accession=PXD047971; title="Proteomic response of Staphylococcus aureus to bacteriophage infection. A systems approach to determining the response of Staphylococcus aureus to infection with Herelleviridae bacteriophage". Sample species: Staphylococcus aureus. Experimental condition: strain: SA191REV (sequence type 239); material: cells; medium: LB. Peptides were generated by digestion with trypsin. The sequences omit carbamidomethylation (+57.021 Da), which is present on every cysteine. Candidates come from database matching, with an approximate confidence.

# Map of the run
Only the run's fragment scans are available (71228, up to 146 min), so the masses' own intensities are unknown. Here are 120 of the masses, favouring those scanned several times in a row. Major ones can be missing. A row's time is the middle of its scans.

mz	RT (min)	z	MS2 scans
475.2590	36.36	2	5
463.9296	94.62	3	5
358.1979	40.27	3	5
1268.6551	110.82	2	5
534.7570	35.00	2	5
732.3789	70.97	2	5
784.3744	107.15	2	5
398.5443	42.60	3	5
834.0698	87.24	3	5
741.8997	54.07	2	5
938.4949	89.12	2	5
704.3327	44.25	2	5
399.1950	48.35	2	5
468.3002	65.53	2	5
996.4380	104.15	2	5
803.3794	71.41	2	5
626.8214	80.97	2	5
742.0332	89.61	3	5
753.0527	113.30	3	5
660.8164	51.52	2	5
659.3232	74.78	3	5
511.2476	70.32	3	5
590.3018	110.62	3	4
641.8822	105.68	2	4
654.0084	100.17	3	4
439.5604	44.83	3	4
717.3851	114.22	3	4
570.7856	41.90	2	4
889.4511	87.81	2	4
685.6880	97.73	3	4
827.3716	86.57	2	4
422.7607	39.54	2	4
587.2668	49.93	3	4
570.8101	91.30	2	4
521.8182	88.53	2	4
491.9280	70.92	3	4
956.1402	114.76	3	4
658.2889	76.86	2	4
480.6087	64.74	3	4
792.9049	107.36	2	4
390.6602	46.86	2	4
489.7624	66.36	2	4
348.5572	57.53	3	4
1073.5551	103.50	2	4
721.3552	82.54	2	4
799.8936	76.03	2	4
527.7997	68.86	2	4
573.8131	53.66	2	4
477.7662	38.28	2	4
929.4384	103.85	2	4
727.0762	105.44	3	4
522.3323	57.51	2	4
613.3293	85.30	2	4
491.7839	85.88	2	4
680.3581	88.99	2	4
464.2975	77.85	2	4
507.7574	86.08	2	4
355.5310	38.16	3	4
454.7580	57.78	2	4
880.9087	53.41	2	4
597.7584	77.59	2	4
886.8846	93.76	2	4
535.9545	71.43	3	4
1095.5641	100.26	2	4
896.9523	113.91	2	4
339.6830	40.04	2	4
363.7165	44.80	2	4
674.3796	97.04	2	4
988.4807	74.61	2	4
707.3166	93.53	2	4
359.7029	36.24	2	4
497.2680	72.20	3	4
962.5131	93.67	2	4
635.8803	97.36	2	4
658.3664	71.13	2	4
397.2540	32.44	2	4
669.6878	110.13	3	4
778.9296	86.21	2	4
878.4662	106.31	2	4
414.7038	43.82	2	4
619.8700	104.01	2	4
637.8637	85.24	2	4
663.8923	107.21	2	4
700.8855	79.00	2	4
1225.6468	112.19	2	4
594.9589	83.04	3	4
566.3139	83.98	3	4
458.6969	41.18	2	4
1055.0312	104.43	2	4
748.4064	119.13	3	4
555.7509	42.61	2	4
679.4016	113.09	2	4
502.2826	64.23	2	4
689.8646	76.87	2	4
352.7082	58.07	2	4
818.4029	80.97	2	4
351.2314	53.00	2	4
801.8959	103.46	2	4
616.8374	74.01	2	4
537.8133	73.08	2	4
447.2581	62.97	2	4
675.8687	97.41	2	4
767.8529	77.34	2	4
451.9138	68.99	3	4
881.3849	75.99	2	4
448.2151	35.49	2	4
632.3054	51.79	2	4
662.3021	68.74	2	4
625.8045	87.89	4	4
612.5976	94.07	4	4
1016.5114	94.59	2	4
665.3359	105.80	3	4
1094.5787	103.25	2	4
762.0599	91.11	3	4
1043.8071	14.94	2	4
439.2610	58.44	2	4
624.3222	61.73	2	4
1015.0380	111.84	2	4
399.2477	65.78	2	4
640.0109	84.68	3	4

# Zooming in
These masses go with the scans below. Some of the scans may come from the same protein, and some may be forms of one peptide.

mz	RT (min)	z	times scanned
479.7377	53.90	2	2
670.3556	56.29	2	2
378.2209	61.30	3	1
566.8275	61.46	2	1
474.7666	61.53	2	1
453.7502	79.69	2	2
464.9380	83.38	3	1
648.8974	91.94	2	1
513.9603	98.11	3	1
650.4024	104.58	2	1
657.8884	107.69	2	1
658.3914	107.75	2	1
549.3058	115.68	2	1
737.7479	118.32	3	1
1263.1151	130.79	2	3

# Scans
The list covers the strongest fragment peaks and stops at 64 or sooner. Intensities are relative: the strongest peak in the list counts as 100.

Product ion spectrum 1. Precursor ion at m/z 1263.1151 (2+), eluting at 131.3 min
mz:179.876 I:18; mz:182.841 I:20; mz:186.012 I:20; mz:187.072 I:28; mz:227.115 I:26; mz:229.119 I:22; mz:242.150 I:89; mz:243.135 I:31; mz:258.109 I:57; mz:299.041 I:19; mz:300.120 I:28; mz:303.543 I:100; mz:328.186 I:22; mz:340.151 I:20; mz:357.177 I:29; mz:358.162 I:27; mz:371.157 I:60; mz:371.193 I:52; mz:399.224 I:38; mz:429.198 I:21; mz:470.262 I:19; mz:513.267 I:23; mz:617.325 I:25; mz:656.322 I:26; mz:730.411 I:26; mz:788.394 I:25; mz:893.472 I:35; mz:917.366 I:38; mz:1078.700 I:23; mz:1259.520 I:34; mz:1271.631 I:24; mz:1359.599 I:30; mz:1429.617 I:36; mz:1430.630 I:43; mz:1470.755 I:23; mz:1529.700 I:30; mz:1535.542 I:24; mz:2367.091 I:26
Peptide: not identified

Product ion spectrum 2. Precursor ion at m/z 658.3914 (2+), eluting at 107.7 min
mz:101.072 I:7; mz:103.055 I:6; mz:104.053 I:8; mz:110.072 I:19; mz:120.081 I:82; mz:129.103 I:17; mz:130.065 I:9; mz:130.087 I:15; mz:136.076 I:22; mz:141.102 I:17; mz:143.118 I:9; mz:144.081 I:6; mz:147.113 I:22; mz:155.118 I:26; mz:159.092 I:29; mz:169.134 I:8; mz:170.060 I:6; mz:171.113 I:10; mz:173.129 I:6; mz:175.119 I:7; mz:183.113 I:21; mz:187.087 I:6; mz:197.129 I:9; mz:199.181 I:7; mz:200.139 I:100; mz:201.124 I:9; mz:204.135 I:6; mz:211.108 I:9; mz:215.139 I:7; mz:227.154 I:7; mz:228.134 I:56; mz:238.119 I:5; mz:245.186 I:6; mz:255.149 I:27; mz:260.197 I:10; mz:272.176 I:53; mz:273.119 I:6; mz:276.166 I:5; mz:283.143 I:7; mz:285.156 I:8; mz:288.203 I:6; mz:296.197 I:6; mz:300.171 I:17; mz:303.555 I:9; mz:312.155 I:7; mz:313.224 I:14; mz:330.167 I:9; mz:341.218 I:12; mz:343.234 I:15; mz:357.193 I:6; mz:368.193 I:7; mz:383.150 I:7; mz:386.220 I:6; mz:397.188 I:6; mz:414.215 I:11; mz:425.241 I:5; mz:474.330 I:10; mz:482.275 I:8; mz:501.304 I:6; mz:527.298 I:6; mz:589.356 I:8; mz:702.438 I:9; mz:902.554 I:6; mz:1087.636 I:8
Peptide: NIGQSIIDTLLK selected as M+1 - 90%
From: AraC family transcriptional regulator (CV021_12190, A0A6B5LND5)
Fragment assignments: y1 +K at 147.113, y2 +L at 260.197, y4 +TL at 474.330, y5 +D at 589.356, y6 +I at 702.438, y8 +SI at 902.554, y10 +GQ at 1087.636, b2 +NI at 228.134, b3 +G at 285.156, y1-18 at 129.103, y1-17 at 130.087, b2-17 at 211.108, a2 at 200.139, int GQS at 273.119, int IDT-18 at 312.155, int IDT at 330.167, Imm-Q at 101.072

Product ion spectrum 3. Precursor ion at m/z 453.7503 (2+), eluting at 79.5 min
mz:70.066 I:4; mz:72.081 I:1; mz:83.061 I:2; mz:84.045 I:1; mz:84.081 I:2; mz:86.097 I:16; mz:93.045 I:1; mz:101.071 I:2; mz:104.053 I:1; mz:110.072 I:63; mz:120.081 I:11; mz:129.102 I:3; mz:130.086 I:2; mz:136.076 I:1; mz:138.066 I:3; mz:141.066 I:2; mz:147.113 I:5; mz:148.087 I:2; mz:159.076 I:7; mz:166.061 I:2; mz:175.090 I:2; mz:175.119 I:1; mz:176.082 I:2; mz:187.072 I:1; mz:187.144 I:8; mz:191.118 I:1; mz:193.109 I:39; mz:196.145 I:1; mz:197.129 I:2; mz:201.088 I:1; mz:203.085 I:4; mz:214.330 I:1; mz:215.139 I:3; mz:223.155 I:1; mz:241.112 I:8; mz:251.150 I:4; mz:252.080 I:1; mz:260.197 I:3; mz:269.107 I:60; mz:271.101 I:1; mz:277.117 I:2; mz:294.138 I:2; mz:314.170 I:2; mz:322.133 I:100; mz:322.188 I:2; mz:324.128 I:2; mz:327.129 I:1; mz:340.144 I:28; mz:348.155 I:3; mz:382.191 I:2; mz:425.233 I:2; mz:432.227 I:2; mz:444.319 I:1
Peptide: DAFEALIK - 90%
From: Guanylate kinase (gmk_1, X5E322)
Fragment assignments: y1 +K at 147.113, y2 +I at 260.197, y4 +AL at 444.319, b2 +DA at 187.072, y1-18 at 129.102, y1-17 at 130.086, a2 at 159.076, Imm-E-18 at 84.045, Imm-K-17 at 84.081, Imm-L/I at 86.097, Imm-F at 120.081

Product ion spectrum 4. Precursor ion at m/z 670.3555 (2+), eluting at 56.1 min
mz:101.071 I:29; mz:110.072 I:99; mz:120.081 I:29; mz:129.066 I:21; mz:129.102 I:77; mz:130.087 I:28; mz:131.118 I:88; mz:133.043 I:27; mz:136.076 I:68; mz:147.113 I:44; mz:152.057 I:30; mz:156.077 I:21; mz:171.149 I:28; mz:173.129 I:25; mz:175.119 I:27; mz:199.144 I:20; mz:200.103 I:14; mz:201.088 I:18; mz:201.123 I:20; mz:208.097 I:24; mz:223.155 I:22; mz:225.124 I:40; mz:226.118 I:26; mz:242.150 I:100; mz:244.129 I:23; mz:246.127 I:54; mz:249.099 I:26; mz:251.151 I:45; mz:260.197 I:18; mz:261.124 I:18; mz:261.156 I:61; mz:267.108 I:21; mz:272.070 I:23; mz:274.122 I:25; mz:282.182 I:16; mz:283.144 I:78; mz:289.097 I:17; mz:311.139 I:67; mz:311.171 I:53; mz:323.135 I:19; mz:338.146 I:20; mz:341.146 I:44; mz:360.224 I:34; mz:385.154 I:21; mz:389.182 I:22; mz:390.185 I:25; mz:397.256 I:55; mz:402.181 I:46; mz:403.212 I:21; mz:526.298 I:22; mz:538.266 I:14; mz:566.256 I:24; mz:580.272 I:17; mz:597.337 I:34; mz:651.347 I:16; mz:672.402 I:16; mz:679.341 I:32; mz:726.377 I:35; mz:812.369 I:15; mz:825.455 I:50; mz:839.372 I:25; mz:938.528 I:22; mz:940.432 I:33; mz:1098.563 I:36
Peptide: IQCIVEAEHLK - 99%
From: Guanylate kinase (gmk_1, X5E322)
Fragment assignments: y1 +K at 147.113, y2 +L at 260.197, y3 +H at 397.256, y4 +E at 526.298, y5 +A at 597.337, y6 +E at 726.377, y8 +IV at 938.528, y9 +C at 1098.563, b2 +IQ at 242.150, b3 +C at 402.181, y1-18 at 129.102, y1-17 at 130.087, b2-17 at 225.124, b3-17 at 385.154, int AEH at 338.146, Imm-Q at 101.071, Imm-H at 110.072, Imm-C(cam) at 133.043

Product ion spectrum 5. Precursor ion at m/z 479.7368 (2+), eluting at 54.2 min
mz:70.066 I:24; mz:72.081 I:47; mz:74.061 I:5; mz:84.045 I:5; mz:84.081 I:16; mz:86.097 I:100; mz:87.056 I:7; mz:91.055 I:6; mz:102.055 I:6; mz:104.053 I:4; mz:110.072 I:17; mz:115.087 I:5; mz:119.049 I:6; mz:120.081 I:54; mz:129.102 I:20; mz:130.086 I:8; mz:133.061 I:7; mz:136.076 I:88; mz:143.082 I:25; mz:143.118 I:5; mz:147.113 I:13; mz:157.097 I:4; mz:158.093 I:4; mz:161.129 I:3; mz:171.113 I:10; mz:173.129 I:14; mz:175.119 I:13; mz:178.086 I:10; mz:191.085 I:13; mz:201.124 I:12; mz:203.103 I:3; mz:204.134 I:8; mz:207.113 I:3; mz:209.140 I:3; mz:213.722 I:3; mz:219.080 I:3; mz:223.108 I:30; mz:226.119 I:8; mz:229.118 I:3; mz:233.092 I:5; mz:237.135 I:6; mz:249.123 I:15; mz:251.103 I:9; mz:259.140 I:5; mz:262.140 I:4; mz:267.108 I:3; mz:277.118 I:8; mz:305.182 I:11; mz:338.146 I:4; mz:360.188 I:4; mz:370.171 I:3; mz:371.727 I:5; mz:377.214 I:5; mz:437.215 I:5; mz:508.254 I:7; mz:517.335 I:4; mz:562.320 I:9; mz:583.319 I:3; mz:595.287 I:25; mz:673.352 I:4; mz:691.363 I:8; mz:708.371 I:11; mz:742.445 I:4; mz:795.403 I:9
Peptide: YSISMTTR - 99%
From: Guanylate kinase (gmk_1, X5E322)
Fragment assignments: y1 +R at 175.119, y3 +TT at 377.214, y4 +M at 508.254, y5 +S at 595.287, y6 +I at 708.371, y7 +S at 795.403, b2 +YS at 251.103, y1-17 at 158.093, y2-17 at 259.140, y3-17 at 360.188, b2-18 at 233.092, a2 at 223.108, int SI-28 at 173.129, int SM-28 at 191.085, int SI at 201.124, int TT at 203.103, int SM at 219.080, Imm-T at 74.061, Imm-L/I at 86.097, Imm-M at 104.053, Imm-Y at 136.076

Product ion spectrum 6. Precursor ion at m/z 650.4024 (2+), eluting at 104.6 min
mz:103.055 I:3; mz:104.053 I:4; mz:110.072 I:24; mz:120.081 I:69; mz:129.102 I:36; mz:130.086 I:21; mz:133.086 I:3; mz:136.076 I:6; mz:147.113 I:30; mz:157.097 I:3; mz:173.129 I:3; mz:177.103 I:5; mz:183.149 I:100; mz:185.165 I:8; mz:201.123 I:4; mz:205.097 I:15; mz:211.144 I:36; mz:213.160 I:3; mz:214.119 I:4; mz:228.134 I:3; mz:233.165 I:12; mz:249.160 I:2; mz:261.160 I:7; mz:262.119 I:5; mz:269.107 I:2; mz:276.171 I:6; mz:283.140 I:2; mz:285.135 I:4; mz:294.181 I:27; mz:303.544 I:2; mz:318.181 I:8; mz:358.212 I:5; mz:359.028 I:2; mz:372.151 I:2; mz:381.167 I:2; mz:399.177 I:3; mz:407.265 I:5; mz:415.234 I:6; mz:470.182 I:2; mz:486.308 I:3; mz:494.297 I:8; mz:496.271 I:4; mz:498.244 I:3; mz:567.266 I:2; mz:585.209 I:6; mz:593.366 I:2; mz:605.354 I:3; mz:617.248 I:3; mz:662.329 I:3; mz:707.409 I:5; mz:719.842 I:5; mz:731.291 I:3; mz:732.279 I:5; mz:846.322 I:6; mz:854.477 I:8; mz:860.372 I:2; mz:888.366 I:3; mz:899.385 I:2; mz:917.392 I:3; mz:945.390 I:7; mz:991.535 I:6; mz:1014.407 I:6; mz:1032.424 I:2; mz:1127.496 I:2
Peptide: no peptide assigned

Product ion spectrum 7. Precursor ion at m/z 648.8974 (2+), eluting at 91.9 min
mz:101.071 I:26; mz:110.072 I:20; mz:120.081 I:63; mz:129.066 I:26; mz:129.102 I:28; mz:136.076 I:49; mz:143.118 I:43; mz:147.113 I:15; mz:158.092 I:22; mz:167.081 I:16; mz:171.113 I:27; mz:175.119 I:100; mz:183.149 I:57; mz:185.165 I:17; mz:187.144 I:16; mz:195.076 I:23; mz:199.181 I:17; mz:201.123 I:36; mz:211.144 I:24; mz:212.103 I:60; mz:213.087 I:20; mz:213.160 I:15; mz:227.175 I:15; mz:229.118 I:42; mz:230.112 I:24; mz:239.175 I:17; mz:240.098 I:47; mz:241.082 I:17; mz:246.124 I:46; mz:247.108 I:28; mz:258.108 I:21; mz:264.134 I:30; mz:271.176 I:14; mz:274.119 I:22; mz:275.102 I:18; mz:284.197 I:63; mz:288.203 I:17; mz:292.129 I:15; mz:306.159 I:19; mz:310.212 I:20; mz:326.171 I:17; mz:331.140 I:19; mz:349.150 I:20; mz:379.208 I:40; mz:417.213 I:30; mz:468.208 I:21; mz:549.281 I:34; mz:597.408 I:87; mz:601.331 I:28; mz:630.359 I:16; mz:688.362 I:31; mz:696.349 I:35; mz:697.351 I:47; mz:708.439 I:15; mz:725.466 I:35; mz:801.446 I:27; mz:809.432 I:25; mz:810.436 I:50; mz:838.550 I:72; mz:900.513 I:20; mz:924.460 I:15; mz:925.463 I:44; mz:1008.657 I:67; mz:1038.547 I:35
Peptide: GLLIVLSGPSGVGK - 90%
From: Guanylate kinase (gmk_1, X5E322)
Fragment assignments: y1 +K at 147.113, y7 at 601.331, y8 +S at 688.362, y9 +L at 801.446, y10 +V at 900.513, b2 +GL at 171.113, b3 +L at 284.197, y1-18 at 129.102, a2 at 143.118

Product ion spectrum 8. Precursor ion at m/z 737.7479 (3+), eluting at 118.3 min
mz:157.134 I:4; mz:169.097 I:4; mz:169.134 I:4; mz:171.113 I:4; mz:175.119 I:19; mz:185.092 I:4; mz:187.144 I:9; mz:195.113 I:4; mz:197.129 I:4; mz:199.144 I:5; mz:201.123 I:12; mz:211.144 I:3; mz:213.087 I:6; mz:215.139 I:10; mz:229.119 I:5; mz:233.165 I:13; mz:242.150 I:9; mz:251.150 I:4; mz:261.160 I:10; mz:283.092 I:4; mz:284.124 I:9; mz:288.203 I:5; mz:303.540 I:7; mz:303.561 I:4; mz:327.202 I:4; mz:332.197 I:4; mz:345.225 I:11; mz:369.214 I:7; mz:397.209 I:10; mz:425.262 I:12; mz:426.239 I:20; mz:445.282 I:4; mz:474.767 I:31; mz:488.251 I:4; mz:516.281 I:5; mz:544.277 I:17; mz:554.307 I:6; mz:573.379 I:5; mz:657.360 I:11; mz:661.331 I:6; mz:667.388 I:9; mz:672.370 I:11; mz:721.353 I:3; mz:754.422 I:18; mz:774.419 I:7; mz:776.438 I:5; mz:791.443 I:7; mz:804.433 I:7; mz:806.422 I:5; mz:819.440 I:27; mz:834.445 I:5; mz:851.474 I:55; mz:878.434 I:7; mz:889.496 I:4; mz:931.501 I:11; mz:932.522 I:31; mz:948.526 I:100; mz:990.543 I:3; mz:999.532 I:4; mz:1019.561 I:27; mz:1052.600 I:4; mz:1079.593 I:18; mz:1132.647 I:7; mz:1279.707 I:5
Peptide: KFPDALFIFLAPPSLEHLR - 99%
From: Guanylate kinase (gmk_1, X5E322)
Fragment assignments: y1 +R at 175.119, y2 +L at 288.203, y3 +H at 425.262, y4 +E at 554.307, y5 +L at 667.388, y6 +S at 754.422, y7 +P at 851.474, y7^2+ at 426.239, y8 +P at 948.526, y8^2+ at 474.767, y9 +A at 1019.561, y10 +L at 1132.647, y11 +F at 1279.707, b4 at 488.251, b6 +AL at 672.370, b7 +F at 819.440, b8 +I at 932.522, b9 +F at 1079.593, y7-17 at 834.445, y8-17 at 931.501, a3 at 345.225, a7 at 791.443, int AP at 169.097, int PS at 185.092, int PP at 195.113, int SL at 201.123, int PD at 213.087, int LF-28 at 233.165, int HL at 251.150, int LF at 261.160, int PDA at 284.124, int ALF at 332.197, int PDAL at 397.209, int ALFI at 445.282, int PDALF at 544.277, int PDALFI at 657.360, int PPSLEH at 661.331

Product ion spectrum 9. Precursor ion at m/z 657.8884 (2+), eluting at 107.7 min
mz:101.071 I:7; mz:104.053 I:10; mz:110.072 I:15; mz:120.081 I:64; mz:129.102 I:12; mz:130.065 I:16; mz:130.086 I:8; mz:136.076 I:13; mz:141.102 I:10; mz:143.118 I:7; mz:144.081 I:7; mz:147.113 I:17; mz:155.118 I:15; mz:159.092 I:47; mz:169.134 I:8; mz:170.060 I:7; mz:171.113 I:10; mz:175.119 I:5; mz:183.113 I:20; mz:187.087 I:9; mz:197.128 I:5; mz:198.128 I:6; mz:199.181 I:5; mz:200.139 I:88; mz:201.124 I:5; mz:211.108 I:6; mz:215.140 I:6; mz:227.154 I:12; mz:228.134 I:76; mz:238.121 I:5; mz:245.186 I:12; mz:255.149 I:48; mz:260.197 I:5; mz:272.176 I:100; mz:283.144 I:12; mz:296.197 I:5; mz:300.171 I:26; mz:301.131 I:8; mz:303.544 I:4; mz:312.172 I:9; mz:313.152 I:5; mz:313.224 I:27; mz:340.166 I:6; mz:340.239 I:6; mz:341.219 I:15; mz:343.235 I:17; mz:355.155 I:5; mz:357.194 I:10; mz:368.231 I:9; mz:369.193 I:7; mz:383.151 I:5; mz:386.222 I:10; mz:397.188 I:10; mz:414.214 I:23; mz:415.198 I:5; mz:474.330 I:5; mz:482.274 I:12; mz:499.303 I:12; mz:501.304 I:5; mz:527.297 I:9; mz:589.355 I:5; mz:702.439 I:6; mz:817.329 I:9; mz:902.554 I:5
Peptide: NIGQSIIDTLLK - 99%
From: AraC family transcriptional regulator (CV021_12190, A0A6B5LND5)
Fragment assignments: y1 +K at 147.113, y2 +L at 260.197, y4 +TL at 474.330, y5 +D at 589.355, y6 +I at 702.439, y8 +SI at 902.554, b2 +NI at 228.134, y1-18 at 129.102, y1-17 at 130.086, b2-17 at 211.108, a2 at 200.139, Imm-Q at 101.071

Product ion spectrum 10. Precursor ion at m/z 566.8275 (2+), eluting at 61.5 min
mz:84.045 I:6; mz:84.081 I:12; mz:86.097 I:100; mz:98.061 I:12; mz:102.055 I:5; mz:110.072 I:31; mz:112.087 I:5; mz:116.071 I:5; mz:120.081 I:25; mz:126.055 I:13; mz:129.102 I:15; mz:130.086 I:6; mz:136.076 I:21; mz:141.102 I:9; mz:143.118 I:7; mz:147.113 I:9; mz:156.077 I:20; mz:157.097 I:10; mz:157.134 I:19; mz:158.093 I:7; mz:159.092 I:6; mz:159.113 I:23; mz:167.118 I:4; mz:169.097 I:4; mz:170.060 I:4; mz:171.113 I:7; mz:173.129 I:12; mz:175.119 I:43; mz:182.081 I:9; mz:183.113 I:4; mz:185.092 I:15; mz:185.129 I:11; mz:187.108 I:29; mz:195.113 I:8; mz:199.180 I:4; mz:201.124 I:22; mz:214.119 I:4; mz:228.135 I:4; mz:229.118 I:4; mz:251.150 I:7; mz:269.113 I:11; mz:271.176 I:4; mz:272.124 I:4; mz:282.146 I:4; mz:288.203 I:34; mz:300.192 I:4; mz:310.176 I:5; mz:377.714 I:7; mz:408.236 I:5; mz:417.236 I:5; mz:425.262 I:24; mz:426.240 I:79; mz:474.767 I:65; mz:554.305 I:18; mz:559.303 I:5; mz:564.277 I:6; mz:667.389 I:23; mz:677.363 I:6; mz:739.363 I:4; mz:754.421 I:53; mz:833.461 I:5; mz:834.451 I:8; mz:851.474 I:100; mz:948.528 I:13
Against scan 8, this peptide measures about 1078.58 Da lighter. The peaks in common include that scan's y3, y4, y5, y6, y7, y7^2+, y8 and y8^2+.
Peptide: LAPPSLEHLR - 99%
From: Guanylate kinase (gmk_1, X5E322)
Fragment assignments: y1 +R at 175.119, y2 +L at 288.203, y3 +H at 425.262, y4 +E at 554.305, y5 +L at 667.389, y6 +S at 754.421, y6^2+ at 377.714, y7 +P at 851.474, y7^2+ at 426.240, y8 +P at 948.528, y8^2+ at 474.767, b2 +LA at 185.129, y1-17 at 158.093, y2-17 at 271.176, y3-17 at 408.236, y7-18 at 833.461, y7-17 at 834.451, y7-18^2+ at 417.236, b2-18 at 167.118, a2 at 157.134, int AP-28 at 141.102, int PS-28 at 157.097, int AP at 169.097, int SL-28 at 173.129, int SL-18 at 183.113, int PS at 185.092, int PP at 195.113, int SL at 201.124, int HL at 251.150, int PPS at 282.146, int PSLEH at 564.277, int PSLEHL at 677.363, Imm-E-18 at 84.045, Imm-L/I at 86.097, Imm-E at 102.055, Imm-H at 110.072, Imm-R-17 at 112.087

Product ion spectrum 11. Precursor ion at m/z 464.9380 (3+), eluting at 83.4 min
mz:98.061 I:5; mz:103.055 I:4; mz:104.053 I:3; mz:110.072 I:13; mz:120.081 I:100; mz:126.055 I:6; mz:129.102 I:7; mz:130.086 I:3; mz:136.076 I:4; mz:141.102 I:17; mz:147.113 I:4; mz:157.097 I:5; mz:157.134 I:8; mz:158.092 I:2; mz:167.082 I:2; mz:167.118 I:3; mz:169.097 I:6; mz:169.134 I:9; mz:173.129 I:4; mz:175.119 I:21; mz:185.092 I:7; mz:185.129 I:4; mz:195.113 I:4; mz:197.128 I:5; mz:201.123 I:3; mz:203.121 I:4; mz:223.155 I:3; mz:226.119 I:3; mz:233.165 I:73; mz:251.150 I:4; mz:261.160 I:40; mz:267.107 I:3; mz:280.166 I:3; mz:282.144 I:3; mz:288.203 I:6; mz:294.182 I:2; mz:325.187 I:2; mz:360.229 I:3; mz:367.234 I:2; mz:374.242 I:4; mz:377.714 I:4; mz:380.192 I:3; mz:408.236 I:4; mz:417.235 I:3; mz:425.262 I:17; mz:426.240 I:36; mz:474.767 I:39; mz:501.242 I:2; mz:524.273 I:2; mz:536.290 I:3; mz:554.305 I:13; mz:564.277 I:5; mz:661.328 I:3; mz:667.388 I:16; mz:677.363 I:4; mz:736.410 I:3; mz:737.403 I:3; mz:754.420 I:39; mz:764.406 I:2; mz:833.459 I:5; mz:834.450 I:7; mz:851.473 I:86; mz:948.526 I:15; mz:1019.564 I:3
Against scan 10, the neutral mass is about 260.15 Da heavier. Recurring here: that scan's y4, y5, y6, y6^2+, y7, y7^2+, y8 and y8^2+.
Peptide: IFLAPPSLEHLR - 99%
From: Guanylate kinase (gmk_1, X5E322)
Fragment assignments: y1 +R at 175.119, y2 +L at 288.203, y3 +H at 425.262, y4 +E at 554.305, y5 +L at 667.388, y6 +S at 754.420, y6^2+ at 377.714, y7 +P at 851.473, y7^2+ at 426.240, y8 +P at 948.526, y8^2+ at 474.767, y9 +A at 1019.564, b2 +IF at 261.160, b3 +L at 374.242, y1-17 at 158.092, y3-17 at 408.236, y4-18 at 536.290, y6-18 at 736.410, y7-18 at 833.459, y7-17 at 834.450, y7-18^2+ at 417.235, a2 at 233.165, int AP-28 at 141.102, int PS-28 at 157.097, int LA-28 at 157.134, int PS-18 at 167.082, int PP-28 at 167.118, int AP at 169.097, int SL-28 at 173.129, int PS at 185.092, int LA at 185.129, int PP at 195.113, int SL at 201.123, int HL-28 at 223.155, int HL at 251.150, int EH at 267.107, int PPS at 282.144, int LEH at 380.192, int PPSLE at 524.273, int PSLEH at 564.277, int PPSLEH at 661.328, int PSLEHL at 677.363, Imm-H at 110.072, Imm-F at 120.081

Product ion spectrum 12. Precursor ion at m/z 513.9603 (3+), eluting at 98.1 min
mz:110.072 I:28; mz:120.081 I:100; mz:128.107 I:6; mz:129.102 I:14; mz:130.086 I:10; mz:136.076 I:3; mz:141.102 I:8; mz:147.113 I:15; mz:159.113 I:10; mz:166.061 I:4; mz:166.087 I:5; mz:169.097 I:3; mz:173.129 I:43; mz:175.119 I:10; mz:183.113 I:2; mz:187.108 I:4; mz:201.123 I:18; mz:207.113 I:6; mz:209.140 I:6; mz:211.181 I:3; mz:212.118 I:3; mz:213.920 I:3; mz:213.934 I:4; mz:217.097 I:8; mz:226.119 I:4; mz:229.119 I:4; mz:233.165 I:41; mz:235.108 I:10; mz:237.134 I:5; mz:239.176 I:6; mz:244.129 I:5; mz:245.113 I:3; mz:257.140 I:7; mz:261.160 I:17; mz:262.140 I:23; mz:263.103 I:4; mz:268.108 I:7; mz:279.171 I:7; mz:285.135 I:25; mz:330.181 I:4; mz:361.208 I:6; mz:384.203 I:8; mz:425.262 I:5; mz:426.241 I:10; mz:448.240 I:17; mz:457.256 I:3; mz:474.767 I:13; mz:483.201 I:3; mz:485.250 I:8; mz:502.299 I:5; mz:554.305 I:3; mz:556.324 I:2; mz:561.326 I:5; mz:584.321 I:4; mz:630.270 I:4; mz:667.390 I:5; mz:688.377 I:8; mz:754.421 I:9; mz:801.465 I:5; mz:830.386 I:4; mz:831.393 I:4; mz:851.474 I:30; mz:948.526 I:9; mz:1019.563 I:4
Relative to scan 11, the neutral mass is about 147.07 Da heavier. Recurring here: scan 11's y4, y5, y6, y7, y7^2+, y8, y8^2+ and y9.
Peptide: FIFLAPPSLEHLR - 99%
From: Guanylate kinase (gmk_1, X5E322)
Fragment assignments: y1 +R at 175.119, y3 +HL at 425.262, y4 +E at 554.305, y5 +L at 667.390, y6 +S at 754.421, y7 +P at 851.474, y7^2+ at 426.241, y8 +P at 948.526, y8^2+ at 474.767, y9 +A at 1019.563, b2 +FI at 261.160, a2 at 233.165, int AP-28 at 141.102, int AP at 169.097, int SL-28 at 173.129, int SL-18 at 183.113, int SL at 201.123, Imm-H at 110.072, Imm-F at 120.081

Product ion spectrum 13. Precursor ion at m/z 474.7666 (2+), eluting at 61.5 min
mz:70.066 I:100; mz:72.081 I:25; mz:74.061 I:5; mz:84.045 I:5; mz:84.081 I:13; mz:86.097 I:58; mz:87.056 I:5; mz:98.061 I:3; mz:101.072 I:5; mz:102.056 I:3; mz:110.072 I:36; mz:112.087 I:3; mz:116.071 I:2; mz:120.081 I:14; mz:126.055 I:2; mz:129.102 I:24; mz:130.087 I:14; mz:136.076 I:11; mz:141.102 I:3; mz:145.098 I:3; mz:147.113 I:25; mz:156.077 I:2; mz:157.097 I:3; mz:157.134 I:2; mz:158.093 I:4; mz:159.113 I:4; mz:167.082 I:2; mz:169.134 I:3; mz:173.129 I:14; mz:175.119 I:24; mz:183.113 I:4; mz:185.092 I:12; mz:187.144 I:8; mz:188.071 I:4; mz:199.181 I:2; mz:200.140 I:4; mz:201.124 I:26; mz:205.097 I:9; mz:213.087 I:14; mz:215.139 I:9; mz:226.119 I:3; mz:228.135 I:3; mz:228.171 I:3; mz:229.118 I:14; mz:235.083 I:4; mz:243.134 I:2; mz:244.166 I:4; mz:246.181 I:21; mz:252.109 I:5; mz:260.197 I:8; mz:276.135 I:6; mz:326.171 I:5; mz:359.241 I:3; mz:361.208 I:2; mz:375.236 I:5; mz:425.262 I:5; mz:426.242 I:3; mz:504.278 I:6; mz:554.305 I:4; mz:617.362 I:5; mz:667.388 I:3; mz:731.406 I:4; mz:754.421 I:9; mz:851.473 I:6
Relative to scan 10, this peptide measures about 184.12 Da lighter. The peaks in common include that scan's y1, y3, y4, y5, y6, y7 and y7^2+.
Peptide: PPSLEHLR - 90%
From: Guanylate kinase (gmk_1, X5E322)
Fragment assignments: y1 +R at 175.119, y3 +HL at 425.262, y4 +E at 554.305, y5 +L at 667.388, y6 +S at 754.421, y7 +P at 851.473, y7^2+ at 426.242, y1-17 at 158.093, Imm-P at 70.066, Imm-E-18 at 84.045, Imm-L/I at 86.097, Imm-E at 102.056, Imm-H at 110.072, Imm-R-17 at 112.087

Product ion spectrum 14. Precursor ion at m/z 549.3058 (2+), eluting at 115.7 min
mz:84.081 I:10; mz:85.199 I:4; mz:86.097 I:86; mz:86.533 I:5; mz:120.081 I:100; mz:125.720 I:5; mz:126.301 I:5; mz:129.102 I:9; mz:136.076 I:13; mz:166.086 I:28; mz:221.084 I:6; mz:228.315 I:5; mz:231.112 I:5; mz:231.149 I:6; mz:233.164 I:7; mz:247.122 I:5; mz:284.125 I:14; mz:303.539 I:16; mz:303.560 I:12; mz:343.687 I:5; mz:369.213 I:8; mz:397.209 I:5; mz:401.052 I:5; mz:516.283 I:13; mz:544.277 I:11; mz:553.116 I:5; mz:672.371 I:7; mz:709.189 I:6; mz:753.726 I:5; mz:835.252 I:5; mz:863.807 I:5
Peptide: KFPDALFIF - 45%
From: Guanylate kinase (gmk_1, X5E322), if the peptide is right
Fragment assignments: y1 +F at 166.086, b6 at 672.371, int PDA at 284.125, int PDAL at 397.209, int PDALF at 544.277, Imm-K-17 at 84.081, Imm-L/I at 86.097, Imm-F at 120.081

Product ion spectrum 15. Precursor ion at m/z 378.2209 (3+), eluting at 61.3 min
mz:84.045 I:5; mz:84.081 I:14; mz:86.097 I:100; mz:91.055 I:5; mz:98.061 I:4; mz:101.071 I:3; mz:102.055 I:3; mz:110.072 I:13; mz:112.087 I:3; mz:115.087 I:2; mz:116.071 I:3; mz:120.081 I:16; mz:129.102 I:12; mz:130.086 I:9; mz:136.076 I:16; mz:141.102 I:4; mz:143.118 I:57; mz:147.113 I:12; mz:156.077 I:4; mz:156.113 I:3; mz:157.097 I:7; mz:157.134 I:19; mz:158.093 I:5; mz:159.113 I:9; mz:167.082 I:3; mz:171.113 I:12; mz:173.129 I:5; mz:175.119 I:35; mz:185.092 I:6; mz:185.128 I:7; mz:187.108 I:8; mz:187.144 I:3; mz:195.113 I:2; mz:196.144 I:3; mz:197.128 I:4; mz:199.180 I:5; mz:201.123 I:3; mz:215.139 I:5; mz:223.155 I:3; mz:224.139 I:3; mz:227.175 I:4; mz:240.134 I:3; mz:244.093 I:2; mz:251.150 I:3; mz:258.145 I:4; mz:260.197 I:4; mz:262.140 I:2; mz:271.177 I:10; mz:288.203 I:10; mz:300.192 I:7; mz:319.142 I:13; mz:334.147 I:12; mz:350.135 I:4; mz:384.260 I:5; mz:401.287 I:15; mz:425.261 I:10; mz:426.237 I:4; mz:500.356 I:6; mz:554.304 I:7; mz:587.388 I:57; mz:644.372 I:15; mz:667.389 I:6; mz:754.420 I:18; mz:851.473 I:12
Same neutral mass as scan 10, in a different charge state and at about the same time. The peaks in common include scan 10's y1, y2, y3, y4, y5, y6, y7 and y7^2+.
Peptide: LAPPSLEHLR - 99%
From: Guanylate kinase (gmk_1, X5E322)
Fragment assignments: y1 +R at 175.119, y2 +L at 288.203, y3 +H at 425.261, y4 +E at 554.304, y5 +L at 667.389, y6 +S at 754.420, y7 +P at 851.473, y7^2+ at 426.237, b2 +LA at 185.128, y1-17 at 158.093, y2-17 at 271.177, a2 at 157.134, Imm-E-18 at 84.045, Imm-L/I at 86.097, Imm-E at 102.055, Imm-H at 110.072, Imm-R-17 at 112.087

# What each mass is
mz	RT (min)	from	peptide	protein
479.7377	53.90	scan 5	YSISMTTR	Guanylate kinase (X5E322)
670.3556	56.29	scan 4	IQCIVEAEHLK	Guanylate kinase (X5E322)
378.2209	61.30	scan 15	LAPPSLEHLR	Guanylate kinase (X5E322)
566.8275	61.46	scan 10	LAPPSLEHLR	Guanylate kinase (X5E322)
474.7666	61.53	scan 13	PPSLEHLR	Guanylate kinase (X5E322)
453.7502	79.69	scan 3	DAFEALIK	Guanylate kinase (X5E322)
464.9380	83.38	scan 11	IFLAPPSLEHLR	Guanylate kinase (X5E322)
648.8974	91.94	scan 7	GLLIVLSGPSGVGK	Guanylate kinase (X5E322)
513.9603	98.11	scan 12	FIFLAPPSLEHLR	Guanylate kinase (X5E322)
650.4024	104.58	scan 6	unknown	-
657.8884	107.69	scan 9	NIGQSIIDTLLK	AraC family transcriptional regulator (A0A6B5LND5)
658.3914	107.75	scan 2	NIGQSIIDTLLK selected as M+1	AraC family transcriptional regulator (A0A6B5LND5)
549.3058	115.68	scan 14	KFPDALFIF (only a guess)	Guanylate kinase (X5E322), if the peptide is right
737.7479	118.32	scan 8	KFPDALFIFLAPPSLEHLR	Guanylate kinase (X5E322)
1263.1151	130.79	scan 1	unknown	-

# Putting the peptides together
- Scans 3, 4, 5, 7, 8, 10, 11, 12, 13 and 15: 9 peptides of Guanylate kinase (gmk_1, X5E322). These scans cover residues 6-19, 36-43, 61-68, 115-133 and 180-190 of its 207 residues. Scan 14 may belong here too.